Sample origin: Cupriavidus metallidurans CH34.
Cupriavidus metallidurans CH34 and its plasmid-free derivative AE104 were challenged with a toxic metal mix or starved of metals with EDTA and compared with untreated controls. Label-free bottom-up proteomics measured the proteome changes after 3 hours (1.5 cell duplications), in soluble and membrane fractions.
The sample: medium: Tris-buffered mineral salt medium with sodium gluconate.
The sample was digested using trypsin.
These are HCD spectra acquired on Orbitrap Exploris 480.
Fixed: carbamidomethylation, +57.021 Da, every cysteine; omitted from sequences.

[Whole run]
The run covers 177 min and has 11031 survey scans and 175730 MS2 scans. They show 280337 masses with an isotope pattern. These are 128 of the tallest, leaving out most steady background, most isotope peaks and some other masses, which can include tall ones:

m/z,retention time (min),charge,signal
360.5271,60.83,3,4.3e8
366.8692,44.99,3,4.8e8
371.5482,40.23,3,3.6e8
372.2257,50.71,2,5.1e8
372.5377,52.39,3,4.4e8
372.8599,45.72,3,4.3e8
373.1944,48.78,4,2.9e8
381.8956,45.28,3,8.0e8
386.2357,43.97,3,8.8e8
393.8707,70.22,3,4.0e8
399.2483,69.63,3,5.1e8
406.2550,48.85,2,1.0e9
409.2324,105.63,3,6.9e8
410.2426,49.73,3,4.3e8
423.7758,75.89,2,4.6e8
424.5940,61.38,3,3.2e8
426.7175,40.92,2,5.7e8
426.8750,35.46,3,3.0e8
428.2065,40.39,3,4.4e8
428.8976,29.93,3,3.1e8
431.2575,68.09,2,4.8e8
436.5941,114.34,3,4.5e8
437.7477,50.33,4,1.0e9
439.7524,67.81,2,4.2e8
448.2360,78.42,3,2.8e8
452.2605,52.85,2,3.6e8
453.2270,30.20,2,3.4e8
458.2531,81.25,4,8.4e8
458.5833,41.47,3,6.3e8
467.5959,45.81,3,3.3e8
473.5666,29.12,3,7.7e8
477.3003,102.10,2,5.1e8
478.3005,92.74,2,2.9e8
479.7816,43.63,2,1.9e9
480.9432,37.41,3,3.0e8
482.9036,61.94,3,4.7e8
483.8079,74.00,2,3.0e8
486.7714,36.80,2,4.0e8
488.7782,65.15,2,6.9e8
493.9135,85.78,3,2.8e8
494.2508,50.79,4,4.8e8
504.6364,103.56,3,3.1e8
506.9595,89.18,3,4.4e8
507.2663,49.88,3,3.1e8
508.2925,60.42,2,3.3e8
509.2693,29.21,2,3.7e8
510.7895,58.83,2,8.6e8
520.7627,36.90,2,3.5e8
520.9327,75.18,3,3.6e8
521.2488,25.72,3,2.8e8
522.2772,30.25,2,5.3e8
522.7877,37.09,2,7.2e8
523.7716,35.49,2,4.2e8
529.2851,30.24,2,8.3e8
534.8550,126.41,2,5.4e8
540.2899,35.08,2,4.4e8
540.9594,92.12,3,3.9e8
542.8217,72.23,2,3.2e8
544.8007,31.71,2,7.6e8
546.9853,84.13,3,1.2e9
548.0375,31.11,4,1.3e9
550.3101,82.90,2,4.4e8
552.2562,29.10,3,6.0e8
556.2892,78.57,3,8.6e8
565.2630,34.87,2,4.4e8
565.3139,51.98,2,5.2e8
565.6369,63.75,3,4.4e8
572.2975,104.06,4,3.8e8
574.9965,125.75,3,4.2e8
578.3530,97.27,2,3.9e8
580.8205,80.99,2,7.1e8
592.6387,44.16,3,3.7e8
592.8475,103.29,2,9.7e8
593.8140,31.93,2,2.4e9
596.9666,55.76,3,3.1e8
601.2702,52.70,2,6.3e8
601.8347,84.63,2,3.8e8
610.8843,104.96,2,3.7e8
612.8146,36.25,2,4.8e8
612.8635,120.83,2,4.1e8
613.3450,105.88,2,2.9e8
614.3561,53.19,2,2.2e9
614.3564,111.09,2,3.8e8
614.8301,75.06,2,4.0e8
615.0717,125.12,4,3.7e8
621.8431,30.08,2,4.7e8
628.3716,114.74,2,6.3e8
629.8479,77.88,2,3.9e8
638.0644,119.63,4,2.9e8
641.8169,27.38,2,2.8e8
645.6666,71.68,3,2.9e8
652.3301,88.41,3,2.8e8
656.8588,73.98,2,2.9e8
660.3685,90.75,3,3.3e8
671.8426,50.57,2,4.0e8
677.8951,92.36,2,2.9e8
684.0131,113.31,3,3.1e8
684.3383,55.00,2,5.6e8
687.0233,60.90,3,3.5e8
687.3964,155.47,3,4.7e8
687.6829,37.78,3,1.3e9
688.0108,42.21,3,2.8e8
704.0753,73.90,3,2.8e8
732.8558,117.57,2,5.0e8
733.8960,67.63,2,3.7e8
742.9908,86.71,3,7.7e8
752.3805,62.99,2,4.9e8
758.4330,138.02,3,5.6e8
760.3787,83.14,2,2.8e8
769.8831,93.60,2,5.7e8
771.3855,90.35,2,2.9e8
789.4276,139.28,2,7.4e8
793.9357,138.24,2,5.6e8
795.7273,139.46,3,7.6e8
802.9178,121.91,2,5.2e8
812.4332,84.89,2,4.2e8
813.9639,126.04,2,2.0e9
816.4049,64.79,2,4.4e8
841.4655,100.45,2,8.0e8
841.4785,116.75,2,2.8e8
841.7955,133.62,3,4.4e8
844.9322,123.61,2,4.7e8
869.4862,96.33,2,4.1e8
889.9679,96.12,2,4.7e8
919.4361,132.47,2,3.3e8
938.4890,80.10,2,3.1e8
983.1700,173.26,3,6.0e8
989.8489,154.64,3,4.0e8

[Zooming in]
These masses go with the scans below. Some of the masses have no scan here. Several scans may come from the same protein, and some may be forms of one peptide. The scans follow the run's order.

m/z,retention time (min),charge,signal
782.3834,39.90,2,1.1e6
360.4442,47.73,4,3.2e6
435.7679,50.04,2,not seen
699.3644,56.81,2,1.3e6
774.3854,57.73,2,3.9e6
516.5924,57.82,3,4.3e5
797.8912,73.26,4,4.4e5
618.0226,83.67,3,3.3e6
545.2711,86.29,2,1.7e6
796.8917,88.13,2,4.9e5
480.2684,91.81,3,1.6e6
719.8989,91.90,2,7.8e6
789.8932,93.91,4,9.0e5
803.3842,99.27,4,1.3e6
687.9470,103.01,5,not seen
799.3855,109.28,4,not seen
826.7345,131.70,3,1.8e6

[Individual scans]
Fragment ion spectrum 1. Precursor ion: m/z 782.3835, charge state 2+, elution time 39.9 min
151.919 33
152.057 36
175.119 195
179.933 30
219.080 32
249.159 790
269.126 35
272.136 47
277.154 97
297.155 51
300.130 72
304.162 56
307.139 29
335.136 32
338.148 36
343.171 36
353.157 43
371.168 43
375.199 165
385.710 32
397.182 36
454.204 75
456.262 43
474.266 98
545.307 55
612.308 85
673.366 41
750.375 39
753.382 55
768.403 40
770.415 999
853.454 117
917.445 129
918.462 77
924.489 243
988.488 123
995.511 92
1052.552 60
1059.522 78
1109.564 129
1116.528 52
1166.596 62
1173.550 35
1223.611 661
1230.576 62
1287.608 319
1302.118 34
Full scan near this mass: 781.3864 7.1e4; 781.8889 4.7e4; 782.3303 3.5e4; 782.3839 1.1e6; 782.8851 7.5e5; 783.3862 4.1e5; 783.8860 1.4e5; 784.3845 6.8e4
Proposed sequence: YIGGGGAAM[Oxidation]PQAVAER (confident, 99%)
Protein: Long-chain-fatty-acid-CoA ligase (Acyl-CoA synthetase (AMP-forming)/AMP-acid ligase II) (fadD, Q1LK14)
Fragment ions:
175.119  y1
219.080  internal-AM[Oxidation]
249.159  a2
277.154  b2
297.155  internal-PQA
304.162  y2
375.199  y3
456.262  y4-H2O
474.266  y4
545.307  y5
673.366  y6
753.382  y7-NH3
770.415  y7
853.454  y8-CH4SO
917.445  y8
924.489  y9-CH4SO
988.488  y9
1052.552  y11-CH4SO
1059.522  y10
1109.564  y12-CH4SO
1166.596  y13-CH4SO
1223.611  y14-CH4SO
1230.576  y13
1287.608  y14

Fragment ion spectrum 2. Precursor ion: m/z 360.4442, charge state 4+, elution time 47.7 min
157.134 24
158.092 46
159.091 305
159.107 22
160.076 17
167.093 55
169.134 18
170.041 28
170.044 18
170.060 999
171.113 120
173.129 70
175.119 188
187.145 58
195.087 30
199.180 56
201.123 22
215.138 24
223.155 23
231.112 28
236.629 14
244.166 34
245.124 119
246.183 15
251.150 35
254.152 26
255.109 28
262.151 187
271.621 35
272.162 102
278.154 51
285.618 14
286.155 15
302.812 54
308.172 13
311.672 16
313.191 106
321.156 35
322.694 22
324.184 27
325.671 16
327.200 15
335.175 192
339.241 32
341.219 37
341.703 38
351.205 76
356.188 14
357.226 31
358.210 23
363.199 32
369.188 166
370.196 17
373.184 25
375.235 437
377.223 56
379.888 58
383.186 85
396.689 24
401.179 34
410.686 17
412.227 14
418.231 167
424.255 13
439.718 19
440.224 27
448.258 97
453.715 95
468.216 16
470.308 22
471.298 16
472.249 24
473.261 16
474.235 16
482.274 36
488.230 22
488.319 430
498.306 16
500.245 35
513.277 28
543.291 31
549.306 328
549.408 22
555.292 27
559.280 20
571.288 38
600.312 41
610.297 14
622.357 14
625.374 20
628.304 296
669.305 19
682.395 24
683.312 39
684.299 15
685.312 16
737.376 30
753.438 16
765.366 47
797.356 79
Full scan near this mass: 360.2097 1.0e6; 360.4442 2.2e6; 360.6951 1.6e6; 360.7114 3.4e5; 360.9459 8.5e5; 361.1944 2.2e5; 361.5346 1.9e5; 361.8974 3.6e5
Proposed sequence: WDREVAGHLISR (confident, 99%)
Protein: Long-chain-fatty-acid-CoA ligase (Acyl-CoA synthetase (AMP-forming)/AMP-acid ligase II) (fadD, Q1LK14)
Fragment ions:
158.092  y1-NH3
159.091  imm(W)
175.119  y1
245.124  y2-NH3
262.151  y2
285.618  b4-NH3(2+)
308.172  internal-GHL
313.191  y5(2+)
341.703  y6(2+)
356.188  precursor-NH3(4+)
357.226  y3-H2O
358.210  y3-NH3
375.235  y3
377.223  y7(2+)
379.888  y10(3+)
401.179  internal-DRE
418.231  y11(3+)
470.308  y4-H2O
471.298  y4-NH3
482.274  y9-H2O(2+)
488.319  y4
500.245  internal-DREV
625.374  y5
669.305  b5-NH3
682.395  y6
753.438  y7
797.356  b7-NH3
Likely also present: GLTLGMK, charge 2, m/z 360.21; its peaks: b2 171.113, b3 272.162, y2 278.154, y3 335.175, y4 448.258, y5 549.306

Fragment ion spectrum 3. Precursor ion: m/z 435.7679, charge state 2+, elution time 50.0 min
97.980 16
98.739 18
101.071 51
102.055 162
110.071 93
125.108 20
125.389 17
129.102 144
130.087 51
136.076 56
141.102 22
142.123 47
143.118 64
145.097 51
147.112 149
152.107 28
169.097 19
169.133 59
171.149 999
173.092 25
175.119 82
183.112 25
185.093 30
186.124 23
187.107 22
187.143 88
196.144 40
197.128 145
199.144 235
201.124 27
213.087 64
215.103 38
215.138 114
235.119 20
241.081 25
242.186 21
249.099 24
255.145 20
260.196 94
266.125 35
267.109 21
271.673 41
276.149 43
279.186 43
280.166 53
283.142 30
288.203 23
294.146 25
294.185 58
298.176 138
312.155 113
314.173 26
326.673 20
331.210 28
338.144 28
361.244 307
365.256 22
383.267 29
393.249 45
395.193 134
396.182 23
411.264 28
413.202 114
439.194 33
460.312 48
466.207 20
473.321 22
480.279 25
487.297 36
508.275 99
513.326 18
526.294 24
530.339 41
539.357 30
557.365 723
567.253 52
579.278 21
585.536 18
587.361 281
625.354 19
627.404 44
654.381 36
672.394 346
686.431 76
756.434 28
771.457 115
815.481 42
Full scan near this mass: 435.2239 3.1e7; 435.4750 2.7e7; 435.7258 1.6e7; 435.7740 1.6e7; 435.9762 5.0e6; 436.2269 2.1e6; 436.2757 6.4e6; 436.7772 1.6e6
Proposed sequence: VVDPVTLK (confident, 99%)
Protein: Long-chain-fatty-acid-CoA ligase (Acyl-CoA synthetase (AMP-forming)/AMP-acid ligase II) (fadD, Q1LK14)
Fragment ions:
129.102  y1-H2O
130.087  y1-NH3
147.112  y1
169.133  internal-PV-CO
171.149  a2
183.112  internal-VT-H2O
185.093  internal-DP-CO
187.107  internal-VD-CO
187.143  internal-TL-CO
197.128  internal-PV
199.144  b2
201.124  internal-VT
213.087  internal-DP
215.103  internal-VD
215.138  internal-TL
242.186  y2-H2O
260.196  y2
279.186  y5(2+)
280.166  internal-PVT-H2O
298.176  internal-PVT
312.155  internal-VDP
314.173  b3
361.244  y3
413.202  internal-DPVT
460.312  y4
539.357  y5-H2O
557.365  y5
654.381  y6-H2O
672.394  y6
771.457  y7

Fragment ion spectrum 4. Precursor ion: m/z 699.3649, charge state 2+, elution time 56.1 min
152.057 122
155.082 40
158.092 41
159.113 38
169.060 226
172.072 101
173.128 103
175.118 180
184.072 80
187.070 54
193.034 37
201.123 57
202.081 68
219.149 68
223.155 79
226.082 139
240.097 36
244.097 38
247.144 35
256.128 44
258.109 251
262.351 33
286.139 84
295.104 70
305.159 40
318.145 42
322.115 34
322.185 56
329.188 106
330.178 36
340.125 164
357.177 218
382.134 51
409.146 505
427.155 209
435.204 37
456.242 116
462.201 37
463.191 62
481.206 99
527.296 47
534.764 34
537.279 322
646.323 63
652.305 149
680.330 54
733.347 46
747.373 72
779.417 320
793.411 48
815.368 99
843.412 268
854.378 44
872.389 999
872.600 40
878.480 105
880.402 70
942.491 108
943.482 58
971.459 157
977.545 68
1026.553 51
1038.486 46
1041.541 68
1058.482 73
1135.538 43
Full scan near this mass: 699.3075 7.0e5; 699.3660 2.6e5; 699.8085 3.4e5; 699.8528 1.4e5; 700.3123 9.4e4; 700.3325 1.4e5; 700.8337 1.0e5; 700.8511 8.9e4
Proposed sequence: ADAVVVPVNPM[Oxidation]NR (confident, 99%)
Protein: Long-chain-fatty-acid-CoA ligase (Acyl-CoA synthetase (AMP-forming)/AMP-acid ligase II) (fadD, Q1LK14)
Fragment ions:
158.092  y1-NH3
169.060  b2-H2O
175.118  y1
187.070  b2
240.097  b3-H2O
258.109  b3
286.139  internal-DAV
357.177  b4
456.242  b5
779.417  y7-CH4SO
843.412  y7
878.480  y8-CH4SO
942.491  y8
977.545  y9-CH4SO
1041.541  y9

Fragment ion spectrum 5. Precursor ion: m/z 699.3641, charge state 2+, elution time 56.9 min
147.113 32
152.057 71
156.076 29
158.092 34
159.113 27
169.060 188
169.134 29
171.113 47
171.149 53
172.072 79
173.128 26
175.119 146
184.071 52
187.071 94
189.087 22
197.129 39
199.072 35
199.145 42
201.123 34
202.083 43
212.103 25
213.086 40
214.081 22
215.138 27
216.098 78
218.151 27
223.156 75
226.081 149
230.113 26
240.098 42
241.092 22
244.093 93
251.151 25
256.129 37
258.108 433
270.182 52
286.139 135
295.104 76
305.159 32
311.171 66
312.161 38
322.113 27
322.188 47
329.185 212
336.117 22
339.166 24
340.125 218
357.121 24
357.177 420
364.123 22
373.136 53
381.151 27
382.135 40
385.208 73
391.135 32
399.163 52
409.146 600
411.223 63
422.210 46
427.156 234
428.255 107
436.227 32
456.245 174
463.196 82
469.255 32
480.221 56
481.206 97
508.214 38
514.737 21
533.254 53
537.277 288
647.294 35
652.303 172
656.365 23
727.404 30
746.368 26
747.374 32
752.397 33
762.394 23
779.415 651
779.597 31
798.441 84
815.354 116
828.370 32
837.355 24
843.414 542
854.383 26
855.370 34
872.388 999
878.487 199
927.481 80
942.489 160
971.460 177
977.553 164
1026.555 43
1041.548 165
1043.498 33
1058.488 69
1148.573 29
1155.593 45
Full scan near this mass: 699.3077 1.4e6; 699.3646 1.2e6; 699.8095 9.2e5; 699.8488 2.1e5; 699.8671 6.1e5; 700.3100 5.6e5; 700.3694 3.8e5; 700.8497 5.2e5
The same precursor as scan 4. The peaks in common include scan 4's b2, b3, b4, b5, y1, y7, y8 and y9.
Proposed sequence: ADAVVVPVNPM[Oxidation]NR (confident, 99%)
Protein: Long-chain-fatty-acid-CoA ligase (Acyl-CoA synthetase (AMP-forming)/AMP-acid ligase II) (fadD, Q1LK14)
Fragment ions:
158.092  y1-NH3
169.060  b2-H2O
175.119  y1
187.071  b2
230.113  a3
240.098  b3-H2O
258.108  b3
270.182  internal-AVV
286.139  internal-DAV
311.171  internal-PVN
339.166  b4-H2O
357.177  b4
385.208  internal-DAVV
422.210  y7(2+)
456.245  b5
533.254  y4
647.294  y5
746.368  y6
779.415  y7-CH4SO
843.414  y7
878.487  y8-CH4SO
942.489  y8
977.553  y9-CH4SO
1041.548  y9

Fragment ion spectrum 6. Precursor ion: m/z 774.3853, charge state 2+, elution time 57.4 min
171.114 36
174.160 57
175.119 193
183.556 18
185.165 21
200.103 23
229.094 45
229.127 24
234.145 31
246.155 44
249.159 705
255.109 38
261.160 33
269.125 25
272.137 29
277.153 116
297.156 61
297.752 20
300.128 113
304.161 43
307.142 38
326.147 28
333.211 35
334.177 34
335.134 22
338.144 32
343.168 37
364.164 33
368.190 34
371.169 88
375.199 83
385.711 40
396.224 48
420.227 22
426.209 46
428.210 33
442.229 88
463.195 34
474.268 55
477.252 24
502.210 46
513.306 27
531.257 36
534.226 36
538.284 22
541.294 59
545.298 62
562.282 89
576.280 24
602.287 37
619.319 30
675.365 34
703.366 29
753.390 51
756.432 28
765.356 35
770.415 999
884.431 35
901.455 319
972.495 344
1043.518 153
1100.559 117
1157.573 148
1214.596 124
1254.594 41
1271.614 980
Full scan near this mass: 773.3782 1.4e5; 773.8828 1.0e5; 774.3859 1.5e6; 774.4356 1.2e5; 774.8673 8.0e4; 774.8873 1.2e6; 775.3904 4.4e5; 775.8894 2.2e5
Against scan 1, this peptide measures about 16.00 Da lighter. Shared peaks include scan 1's b2, y1, y2, y3, y4, y5 and y7. Shifted by that mass: that scan's y8 to 901.455, y9 to 972.495, y13 to 1214.596, y14 to 1271.614.
Proposed sequence: YIGGGGAAMPQAVAER (confident, 99%)
Protein: Long-chain-fatty-acid-CoA ligase (Acyl-CoA synthetase (AMP-forming)/AMP-acid ligase II) (fadD, Q1LK14)
Fragment ions:
171.114  internal-IG
175.119  y1
200.103  internal-QA
229.094  internal-GGGG
249.159  a2
277.153  b2
297.156  internal-PQA
304.161  y2
334.177  b3
375.199  y3
396.224  internal-PQAV
442.229  y8-H2O(2+)
474.268  y4
545.298  y5
576.280  b7
753.390  y7-NH3
770.415  y7
884.431  y8-NH3
901.455  y8
972.495  y9
1100.559  y11
1157.573  y12
1214.596  y13
1254.594  y14-NH3
1271.614  y14

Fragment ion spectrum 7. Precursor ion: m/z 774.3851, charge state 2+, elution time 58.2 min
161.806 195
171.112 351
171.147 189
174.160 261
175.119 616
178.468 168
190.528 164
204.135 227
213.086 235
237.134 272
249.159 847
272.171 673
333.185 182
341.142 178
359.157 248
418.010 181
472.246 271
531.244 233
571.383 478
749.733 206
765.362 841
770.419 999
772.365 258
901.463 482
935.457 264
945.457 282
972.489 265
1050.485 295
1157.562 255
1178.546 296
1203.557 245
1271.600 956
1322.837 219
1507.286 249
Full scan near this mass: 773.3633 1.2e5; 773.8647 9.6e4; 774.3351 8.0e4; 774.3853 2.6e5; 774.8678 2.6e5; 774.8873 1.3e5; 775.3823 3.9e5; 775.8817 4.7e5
Same precursor as scan 6. Shared peaks include that scan's y1, y7, y8, y9, y12 and y14.
Proposed sequence: YIGGGGAAMPQAVAER (fairly confident, 90%)
Protein: Long-chain-fatty-acid-CoA ligase (Acyl-CoA synthetase (AMP-forming)/AMP-acid ligase II) (fadD, Q1LK14)
Fragment ions:
175.119  y1
249.159  a2
770.419  y7
901.463  y8
972.489  y9
1157.562  y12
1271.600  y14

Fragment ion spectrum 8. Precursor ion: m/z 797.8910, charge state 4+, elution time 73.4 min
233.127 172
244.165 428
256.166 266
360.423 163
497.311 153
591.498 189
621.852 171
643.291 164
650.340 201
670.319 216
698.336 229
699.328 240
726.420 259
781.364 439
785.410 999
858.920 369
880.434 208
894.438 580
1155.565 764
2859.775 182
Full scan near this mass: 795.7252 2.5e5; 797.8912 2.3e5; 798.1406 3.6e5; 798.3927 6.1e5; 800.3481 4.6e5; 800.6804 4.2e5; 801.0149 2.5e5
Proposed sequence: ALAAGLKPGPHTAGPDDM[Oxidation]AVM[Oxidation]PYTSGTTGFPK (fairly confident, 90%)
Protein: Long-chain-fatty-acid-CoA ligase (Acyl-CoA synthetase (AMP-forming)/AMP-acid ligase II) (fadD, Q1LK14)
Fragment ions:
244.165  y2
256.166  b3
497.311  b6
621.852  b14(2+)
643.291  y12-NH3(2+)
650.340  y6
785.410  b17(2+)
858.920  b18(2+)
894.438  b19(2+)
1155.565  y11

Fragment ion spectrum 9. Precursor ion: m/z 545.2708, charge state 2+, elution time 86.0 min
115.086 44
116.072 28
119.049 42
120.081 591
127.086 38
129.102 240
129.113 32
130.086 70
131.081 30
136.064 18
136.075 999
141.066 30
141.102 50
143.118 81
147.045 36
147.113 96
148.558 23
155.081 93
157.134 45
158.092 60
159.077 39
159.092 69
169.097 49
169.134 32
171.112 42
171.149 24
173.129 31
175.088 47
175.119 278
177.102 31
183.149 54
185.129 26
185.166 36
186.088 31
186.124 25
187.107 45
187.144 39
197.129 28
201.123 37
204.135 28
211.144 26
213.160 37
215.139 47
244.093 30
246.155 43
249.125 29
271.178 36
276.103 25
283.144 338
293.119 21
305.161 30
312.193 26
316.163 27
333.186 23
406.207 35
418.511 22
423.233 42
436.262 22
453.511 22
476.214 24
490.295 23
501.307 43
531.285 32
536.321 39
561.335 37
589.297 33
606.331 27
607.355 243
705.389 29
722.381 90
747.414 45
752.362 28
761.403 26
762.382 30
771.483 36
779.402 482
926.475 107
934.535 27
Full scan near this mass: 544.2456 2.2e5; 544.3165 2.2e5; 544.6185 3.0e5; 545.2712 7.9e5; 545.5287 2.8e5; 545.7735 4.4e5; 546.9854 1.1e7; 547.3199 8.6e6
Proposed sequence: YFGN[Deamidated]AITFR (confident, 99%)
Protein: Long-chain-fatty-acid-CoA ligase (Acyl-CoA synthetase (AMP-forming)/AMP-acid ligase II) (fadD, Q1LK14)
Fragment ions:
120.081  imm(F)
129.113  imm(R)
136.075  imm(Y)
157.134  internal-AI-CO
158.092  y1-NH3
175.119  y1
185.129  internal-AI
187.144  internal-IT-CO
197.129  internal-IT-H2O
215.139  internal-IT
244.093  internal-GN[Deamidated]A
249.125  internal-TF
283.144  a2
305.161  y2-NH3
406.207  y3-NH3
423.233  y3
536.321  y4
607.355  y5
722.381  y6
762.382  y7-NH3
779.402  y7
926.475  y8

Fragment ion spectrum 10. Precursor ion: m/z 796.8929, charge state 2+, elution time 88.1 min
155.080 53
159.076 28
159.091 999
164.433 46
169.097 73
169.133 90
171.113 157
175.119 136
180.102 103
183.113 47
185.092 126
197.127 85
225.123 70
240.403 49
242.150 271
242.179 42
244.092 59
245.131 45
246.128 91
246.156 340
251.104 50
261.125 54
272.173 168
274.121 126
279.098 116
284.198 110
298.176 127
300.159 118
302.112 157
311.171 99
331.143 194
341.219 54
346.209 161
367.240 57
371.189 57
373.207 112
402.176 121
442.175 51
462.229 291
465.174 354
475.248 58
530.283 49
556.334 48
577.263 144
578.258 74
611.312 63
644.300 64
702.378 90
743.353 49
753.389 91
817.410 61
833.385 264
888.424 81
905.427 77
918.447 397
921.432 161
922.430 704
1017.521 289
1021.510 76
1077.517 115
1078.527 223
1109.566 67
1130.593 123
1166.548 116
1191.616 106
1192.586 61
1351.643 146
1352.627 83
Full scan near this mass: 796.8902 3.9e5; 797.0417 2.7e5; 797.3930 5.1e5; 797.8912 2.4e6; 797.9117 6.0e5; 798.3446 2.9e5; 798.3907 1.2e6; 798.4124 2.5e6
Proposed sequence: LQCLGVPTFN[Deamidated]TDAR (confident, 99%)
Protein: Long-chain-fatty-acid-CoA ligase (Acyl-CoA synthetase (AMP-forming)/AMP-acid ligase II) (fadD, Q1LK14)
Fragment ions:
175.119  y1
225.123  b2-NH3
242.150  b2
246.156  y2
298.176  internal-VPT
331.143  internal-CLG
402.176  b3
462.229  y4
577.263  y5
922.430  y8
1021.510  y9
1078.527  y10
1191.616  y11
1351.643  y12

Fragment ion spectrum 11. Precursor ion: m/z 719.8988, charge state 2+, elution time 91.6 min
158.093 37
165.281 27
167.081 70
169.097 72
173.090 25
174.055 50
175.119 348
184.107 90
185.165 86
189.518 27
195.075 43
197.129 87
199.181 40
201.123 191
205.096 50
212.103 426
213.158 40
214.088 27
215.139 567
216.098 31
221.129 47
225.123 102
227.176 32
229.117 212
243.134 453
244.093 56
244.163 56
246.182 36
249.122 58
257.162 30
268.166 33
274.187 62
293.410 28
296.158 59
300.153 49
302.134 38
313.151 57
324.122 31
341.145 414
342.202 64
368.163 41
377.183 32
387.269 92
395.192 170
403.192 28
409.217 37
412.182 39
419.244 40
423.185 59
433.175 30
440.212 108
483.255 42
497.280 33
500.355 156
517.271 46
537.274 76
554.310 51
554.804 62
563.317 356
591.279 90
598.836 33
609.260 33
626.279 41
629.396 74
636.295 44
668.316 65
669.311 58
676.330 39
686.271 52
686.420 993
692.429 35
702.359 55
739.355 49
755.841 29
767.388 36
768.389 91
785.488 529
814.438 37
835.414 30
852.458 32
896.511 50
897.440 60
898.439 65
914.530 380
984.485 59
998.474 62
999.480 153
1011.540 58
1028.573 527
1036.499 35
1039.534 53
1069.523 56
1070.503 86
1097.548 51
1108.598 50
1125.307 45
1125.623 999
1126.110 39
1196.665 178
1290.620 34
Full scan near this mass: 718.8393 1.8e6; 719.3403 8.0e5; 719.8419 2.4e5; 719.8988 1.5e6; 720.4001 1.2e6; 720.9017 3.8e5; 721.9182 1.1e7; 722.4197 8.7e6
Proposed sequence: ELAPNEVGEIIVR (confident, 99%)
Protein: Long-chain-fatty-acid-CoA ligase (Acyl-CoA synthetase (AMP-forming)/AMP-acid ligase II) (fadD, Q1LK14)
Fragment ions:
158.093  y1-NH3
169.097  internal-AP
175.119  y1
184.107  internal-PN-CO
185.165  internal-IV-CO
199.181  internal-II-CO
201.123  internal-EV-CO
212.103  internal-PN
213.158  internal-IV
215.139  a2
216.098  internal-NE-CO
225.123  b2-H2O
227.176  internal-II
229.117  internal-EV
243.134  b2
244.093  internal-NE
257.162  y2-NH3
274.187  y2
296.158  b3-H2O
300.153  internal-GEI
341.145  internal-PNE
387.269  y3
412.182  internal-APNE
440.212  internal-PNEV
500.355  y4
554.310  y10-H2O(2+)
554.804  y10-NH3(2+)
563.317  y10(2+)
598.836  y11(2+)
626.279  internal-PNEVGE
629.396  y5
636.295  b6-H2O
686.420  y6
785.488  y7
896.511  y8-H2O
914.530  y8
1011.540  y9-NH3
1028.573  y9
1108.598  y10-NH3
1125.623  y10
1196.665  y11
Likely also present: FGYATEVMGASFR, charge 2, m/z 718.34; its peaks: b2 205.096, b3 368.163, y3 409.217, y5 537.274, y6 668.316, y7 767.388

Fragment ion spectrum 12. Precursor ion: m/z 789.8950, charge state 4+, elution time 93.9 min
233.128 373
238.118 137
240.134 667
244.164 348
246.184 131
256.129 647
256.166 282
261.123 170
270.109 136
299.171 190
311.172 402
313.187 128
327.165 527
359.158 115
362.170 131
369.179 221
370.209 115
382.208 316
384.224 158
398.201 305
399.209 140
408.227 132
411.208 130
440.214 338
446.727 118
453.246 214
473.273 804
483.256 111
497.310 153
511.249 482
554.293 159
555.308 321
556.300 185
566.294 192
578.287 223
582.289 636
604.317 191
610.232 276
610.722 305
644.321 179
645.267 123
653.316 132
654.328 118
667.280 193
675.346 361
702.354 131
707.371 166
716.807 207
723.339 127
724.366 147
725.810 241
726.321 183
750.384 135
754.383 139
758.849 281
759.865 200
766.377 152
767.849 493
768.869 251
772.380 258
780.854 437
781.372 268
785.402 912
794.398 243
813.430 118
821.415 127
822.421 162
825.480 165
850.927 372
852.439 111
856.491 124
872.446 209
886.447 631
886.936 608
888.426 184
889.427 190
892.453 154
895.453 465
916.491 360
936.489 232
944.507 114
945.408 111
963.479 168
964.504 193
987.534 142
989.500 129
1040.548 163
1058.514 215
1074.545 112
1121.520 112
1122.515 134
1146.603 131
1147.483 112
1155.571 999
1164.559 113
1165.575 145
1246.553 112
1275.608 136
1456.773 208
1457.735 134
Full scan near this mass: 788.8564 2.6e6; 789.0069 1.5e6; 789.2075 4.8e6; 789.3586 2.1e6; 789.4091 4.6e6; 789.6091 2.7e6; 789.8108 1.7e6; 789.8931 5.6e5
Relative to scan 8, this peptide measures about 31.98 Da lighter. Recurring here: scan 8's b3, b6, b17(2+), y2 and y11.
Proposed sequence: ALAAGLKPGPHTAGPDDMAVMPYTSGTTGFPK (fairly confident, 90%)
Protein: Long-chain-fatty-acid-CoA ligase (Acyl-CoA synthetase (AMP-forming)/AMP-acid ligase II) (fadD, Q1LK14)
Fragment ions:
244.164  y2
256.166  b3
270.109  internal-GPD
313.187  internal-LAAG
327.165  internal-TAGP
362.170  internal-PYT
384.224  b5
497.310  b6
578.287  y11(2+)
707.371  y7
785.402  b17(2+)
794.398  y8
850.927  b18(2+)
886.447  b19(2+)
895.453  y9
1058.514  y10
1155.571  y11

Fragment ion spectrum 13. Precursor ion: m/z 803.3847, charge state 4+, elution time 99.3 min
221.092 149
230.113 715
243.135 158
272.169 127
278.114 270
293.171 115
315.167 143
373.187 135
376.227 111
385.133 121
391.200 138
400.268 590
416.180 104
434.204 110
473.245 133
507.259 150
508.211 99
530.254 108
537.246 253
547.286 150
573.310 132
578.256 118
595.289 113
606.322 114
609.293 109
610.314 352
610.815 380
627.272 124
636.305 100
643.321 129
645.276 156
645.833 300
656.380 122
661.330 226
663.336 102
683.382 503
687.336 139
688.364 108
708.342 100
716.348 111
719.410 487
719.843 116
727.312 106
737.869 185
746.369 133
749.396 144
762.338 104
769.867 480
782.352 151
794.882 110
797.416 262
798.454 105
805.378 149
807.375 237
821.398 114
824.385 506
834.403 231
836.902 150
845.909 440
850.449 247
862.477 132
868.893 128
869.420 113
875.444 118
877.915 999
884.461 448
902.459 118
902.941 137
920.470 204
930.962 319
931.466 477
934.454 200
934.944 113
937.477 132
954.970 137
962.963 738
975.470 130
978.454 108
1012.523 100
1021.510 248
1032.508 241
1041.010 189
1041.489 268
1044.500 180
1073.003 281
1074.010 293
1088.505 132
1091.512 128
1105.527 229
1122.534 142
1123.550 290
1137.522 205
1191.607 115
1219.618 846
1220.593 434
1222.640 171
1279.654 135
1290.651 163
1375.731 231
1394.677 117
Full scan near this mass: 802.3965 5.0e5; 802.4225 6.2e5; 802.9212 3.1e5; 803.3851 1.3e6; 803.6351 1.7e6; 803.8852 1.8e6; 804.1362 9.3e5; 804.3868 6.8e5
Proposed sequence: TQFGLNYLEGYGLSETM[Oxidation]APTHSNPADRPK (confident, 99%)
Protein: Long-chain-fatty-acid-CoA ligase (Acyl-CoA synthetase (AMP-forming)/AMP-acid ligase II) (fadD, Q1LK14)
Fragment ions:
221.092  internal-GY
230.113  b2
243.135  internal-LE
278.114  internal-NY
391.200  internal-LNY
400.268  y3
434.204  b4
530.254  b5-NH3
547.286  b5
610.314  y11(2+)
610.815  y11(2+) M+1
643.321  b6-H2O
645.833  y12(2+)
661.330  b6
683.382  y6
737.869  y14-CH4SO(2+)
769.867  y14(2+)
797.416  y7
807.375  b7-NH3
824.385  b7
834.403  y15(2+)
845.909  y16-CH4SO(2+)
868.893  y16-H2O(2+)
877.915  y16(2+)
884.461  y8
902.459  y17-CH4SO(2+)
930.962  y18-CH4SO(2+)
931.466  y18-CH4SO(2+) M+1
934.454  y17(2+)
937.477  b8
962.963  y18(2+)
1021.510  y9
1041.010  y20-CH4SO(2+)
1044.500  y19(2+)
1073.003  y20(2+)
1105.527  b10-H2O
1123.550  b10
1137.522  y21(2+)
1219.618  y11
1290.651  y12

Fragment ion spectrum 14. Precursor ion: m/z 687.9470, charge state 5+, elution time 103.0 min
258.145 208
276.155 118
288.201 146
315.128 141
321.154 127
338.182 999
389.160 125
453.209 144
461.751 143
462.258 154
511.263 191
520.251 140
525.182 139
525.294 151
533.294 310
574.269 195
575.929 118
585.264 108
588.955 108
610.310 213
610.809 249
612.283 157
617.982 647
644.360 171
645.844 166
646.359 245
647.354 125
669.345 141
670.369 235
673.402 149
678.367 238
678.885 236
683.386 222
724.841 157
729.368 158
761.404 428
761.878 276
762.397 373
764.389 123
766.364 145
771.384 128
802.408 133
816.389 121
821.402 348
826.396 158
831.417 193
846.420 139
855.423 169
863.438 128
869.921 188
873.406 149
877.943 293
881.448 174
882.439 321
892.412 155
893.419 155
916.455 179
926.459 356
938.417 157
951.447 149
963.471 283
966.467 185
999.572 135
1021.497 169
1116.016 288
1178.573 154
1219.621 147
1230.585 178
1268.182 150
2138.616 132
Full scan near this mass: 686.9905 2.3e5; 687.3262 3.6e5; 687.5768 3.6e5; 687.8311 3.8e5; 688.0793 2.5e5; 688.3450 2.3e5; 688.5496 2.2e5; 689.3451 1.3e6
Relative to scan 13, this peptide measures about 225.19 Da heavier. Shared peaks include scan 13's y6, y9, y11, y11(2+) and y12(2+).
Proposed sequence: LKTQFGLNYLEGYGLSETMAPTHSNPADRPK (fairly confident, 90%)
Protein: Long-chain-fatty-acid-CoA ligase (Acyl-CoA synthetase (AMP-forming)/AMP-acid ligase II) (fadD, Q1LK14)
Fragment ions:
258.145  internal-GLS
511.263  y9(2+)
533.294  b9(2+)
610.310  y11(2+)
610.809  y11(2+) M+1
617.982  y17(3+)
645.844  y12(2+)
683.386  y6
761.878  y14(2+)
764.389  b13(2+)
826.396  y15(2+)
869.921  y16(2+)
926.459  y17(2+)
1021.497  y9
1219.621  y11

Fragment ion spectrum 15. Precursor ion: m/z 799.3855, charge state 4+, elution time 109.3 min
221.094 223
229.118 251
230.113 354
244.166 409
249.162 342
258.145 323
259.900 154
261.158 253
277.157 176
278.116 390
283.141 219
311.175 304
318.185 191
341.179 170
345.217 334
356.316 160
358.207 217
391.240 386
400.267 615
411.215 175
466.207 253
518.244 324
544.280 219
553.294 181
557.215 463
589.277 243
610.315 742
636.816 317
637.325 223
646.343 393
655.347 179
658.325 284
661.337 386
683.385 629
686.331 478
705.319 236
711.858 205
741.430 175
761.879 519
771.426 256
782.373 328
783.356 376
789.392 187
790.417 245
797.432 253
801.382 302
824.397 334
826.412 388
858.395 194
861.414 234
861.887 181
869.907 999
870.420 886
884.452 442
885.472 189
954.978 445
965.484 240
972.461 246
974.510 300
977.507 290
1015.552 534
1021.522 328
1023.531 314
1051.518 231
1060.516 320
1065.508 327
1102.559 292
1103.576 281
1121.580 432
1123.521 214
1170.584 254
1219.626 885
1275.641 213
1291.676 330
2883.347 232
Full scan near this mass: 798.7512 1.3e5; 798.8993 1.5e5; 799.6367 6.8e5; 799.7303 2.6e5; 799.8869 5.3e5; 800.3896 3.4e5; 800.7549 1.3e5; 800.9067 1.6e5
Relative to scan 13, the neutral mass is about 16.00 Da lighter. Shared peaks include scan 13's b7, y3, y6, y7, y8, y9, y11 and y11(2+). Shifted by that mass, divided by the ion's charge: that scan's y14(2+) to 761.879, y15(2+) to 826.412, y16(2+) to 869.907, y18(2+) to 954.978.
Proposed sequence: TQFGLNYLEGYGLSETMAPTHSNPADRPK (confident, 99%)
Protein: Long-chain-fatty-acid-CoA ligase (Acyl-CoA synthetase (AMP-forming)/AMP-acid ligase II) (fadD, Q1LK14)
Fragment ions:
230.113  b2
244.166  y2
258.145  internal-GLS
278.116  internal-GYG
283.141  internal-NPA
318.185  internal-FGL
341.179  y9(3+)
400.267  y3
610.315  y11(2+)
637.325  y12-NH3(2+)
661.337  b6
683.385  y6
761.879  y14(2+)
797.432  y7
824.397  b7
826.412  y15(2+)
861.414  y16-NH3(2+)
869.907  y16(2+)
884.452  y8
954.978  y18(2+)
1021.522  y9
1219.626  y11

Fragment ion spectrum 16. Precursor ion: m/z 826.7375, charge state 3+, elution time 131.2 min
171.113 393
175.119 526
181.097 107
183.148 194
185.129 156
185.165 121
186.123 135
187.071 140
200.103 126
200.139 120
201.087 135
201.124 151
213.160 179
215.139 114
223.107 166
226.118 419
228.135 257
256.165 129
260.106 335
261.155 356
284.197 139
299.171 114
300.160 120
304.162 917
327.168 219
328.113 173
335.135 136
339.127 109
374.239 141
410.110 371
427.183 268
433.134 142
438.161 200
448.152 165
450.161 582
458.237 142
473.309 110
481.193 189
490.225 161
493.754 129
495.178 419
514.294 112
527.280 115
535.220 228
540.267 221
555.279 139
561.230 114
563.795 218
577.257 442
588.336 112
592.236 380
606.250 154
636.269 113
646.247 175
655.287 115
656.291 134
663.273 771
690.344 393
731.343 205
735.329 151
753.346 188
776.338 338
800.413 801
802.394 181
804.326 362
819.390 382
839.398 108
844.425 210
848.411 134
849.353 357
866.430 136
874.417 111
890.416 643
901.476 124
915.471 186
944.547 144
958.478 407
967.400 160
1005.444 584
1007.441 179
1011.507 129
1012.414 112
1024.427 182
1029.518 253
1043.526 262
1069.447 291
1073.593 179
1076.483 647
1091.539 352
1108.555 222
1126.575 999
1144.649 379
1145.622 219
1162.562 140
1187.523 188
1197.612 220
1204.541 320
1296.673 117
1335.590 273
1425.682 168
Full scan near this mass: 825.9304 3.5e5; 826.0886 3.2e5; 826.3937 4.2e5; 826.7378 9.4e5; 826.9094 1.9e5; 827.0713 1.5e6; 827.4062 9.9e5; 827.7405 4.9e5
Proposed sequence: VAICTADLAAGVMQADAELSADER isolated at M+1 (fairly confident, 90%)
Protein: Long-chain-fatty-acid-CoA ligase (Acyl-CoA synthetase (AMP-forming)/AMP-acid ligase II) (fadD, Q1LK14)
Fragment ions:
171.113  b2
175.119  y1
200.103  internal-AAG
228.135  internal-AGV
256.165  internal-LAA
284.197  b3
299.171  internal-AAGV
304.162  y2
448.152  internal-CTAD
490.225  y4
577.257  y5
690.344  y6
731.343  b7
819.390  y7
844.425  b8
890.416  y8
915.471  b9
1005.444  y9
1043.526  b11
1076.483  y10
1187.523  y11-NH3
1204.541  y11
1335.590  y12

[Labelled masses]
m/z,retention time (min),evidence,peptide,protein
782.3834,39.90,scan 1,YIGGGGAAM[Oxidation]PQAVAER,fadD
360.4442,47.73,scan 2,WDREVAGHLISR,fadD
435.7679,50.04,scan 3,VVDPVTLK,fadD
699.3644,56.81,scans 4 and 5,ADAVVVPVNPM[Oxidation]NR,fadD
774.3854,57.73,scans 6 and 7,YIGGGGAAMPQAVAER,fadD
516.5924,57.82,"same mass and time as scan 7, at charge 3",YIGGGGAAMPQAVAER,fadD
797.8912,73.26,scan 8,ALAAGLKPGPHTAGPDDM[Oxidation]AVM[Oxidation]PYTSGTTGFPK,fadD
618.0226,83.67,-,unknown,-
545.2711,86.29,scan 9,YFGN[Deamidated]AITFR,fadD
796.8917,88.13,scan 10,LQCLGVPTFN[Deamidated]TDAR,fadD
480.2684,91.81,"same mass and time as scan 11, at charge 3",ELAPNEVGEIIVR,fadD
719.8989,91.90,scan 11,ELAPNEVGEIIVR,fadD
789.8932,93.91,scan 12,ALAAGLKPGPHTAGPDDMAVMPYTSGTTGFPK,fadD
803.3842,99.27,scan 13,TQFGLNYLEGYGLSETM[Oxidation]APTHSNPADRPK,fadD
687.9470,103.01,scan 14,LKTQFGLNYLEGYGLSETMAPTHSNPADRPK,fadD
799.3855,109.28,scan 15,TQFGLNYLEGYGLSETMAPTHSNPADRPK,fadD
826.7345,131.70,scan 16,VAICTADLAAGVMQADAELSADER isolated at M+1,fadD

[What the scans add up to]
- Scans 1, 2, 3, 4, 5, 6, 7, 8, 9, 10, 11, 12, 13, 14, 15 and 16: 11 peptides of Long-chain-fatty-acid-CoA ligase (Acyl-CoA synthetase (AMP-forming)/AMP-acid ligase II) (fadD, Q1LK14). These scans cover residues 48-56, 101-113, 128-151, 195-226, 286-297 and 329-410 of its 566 residues.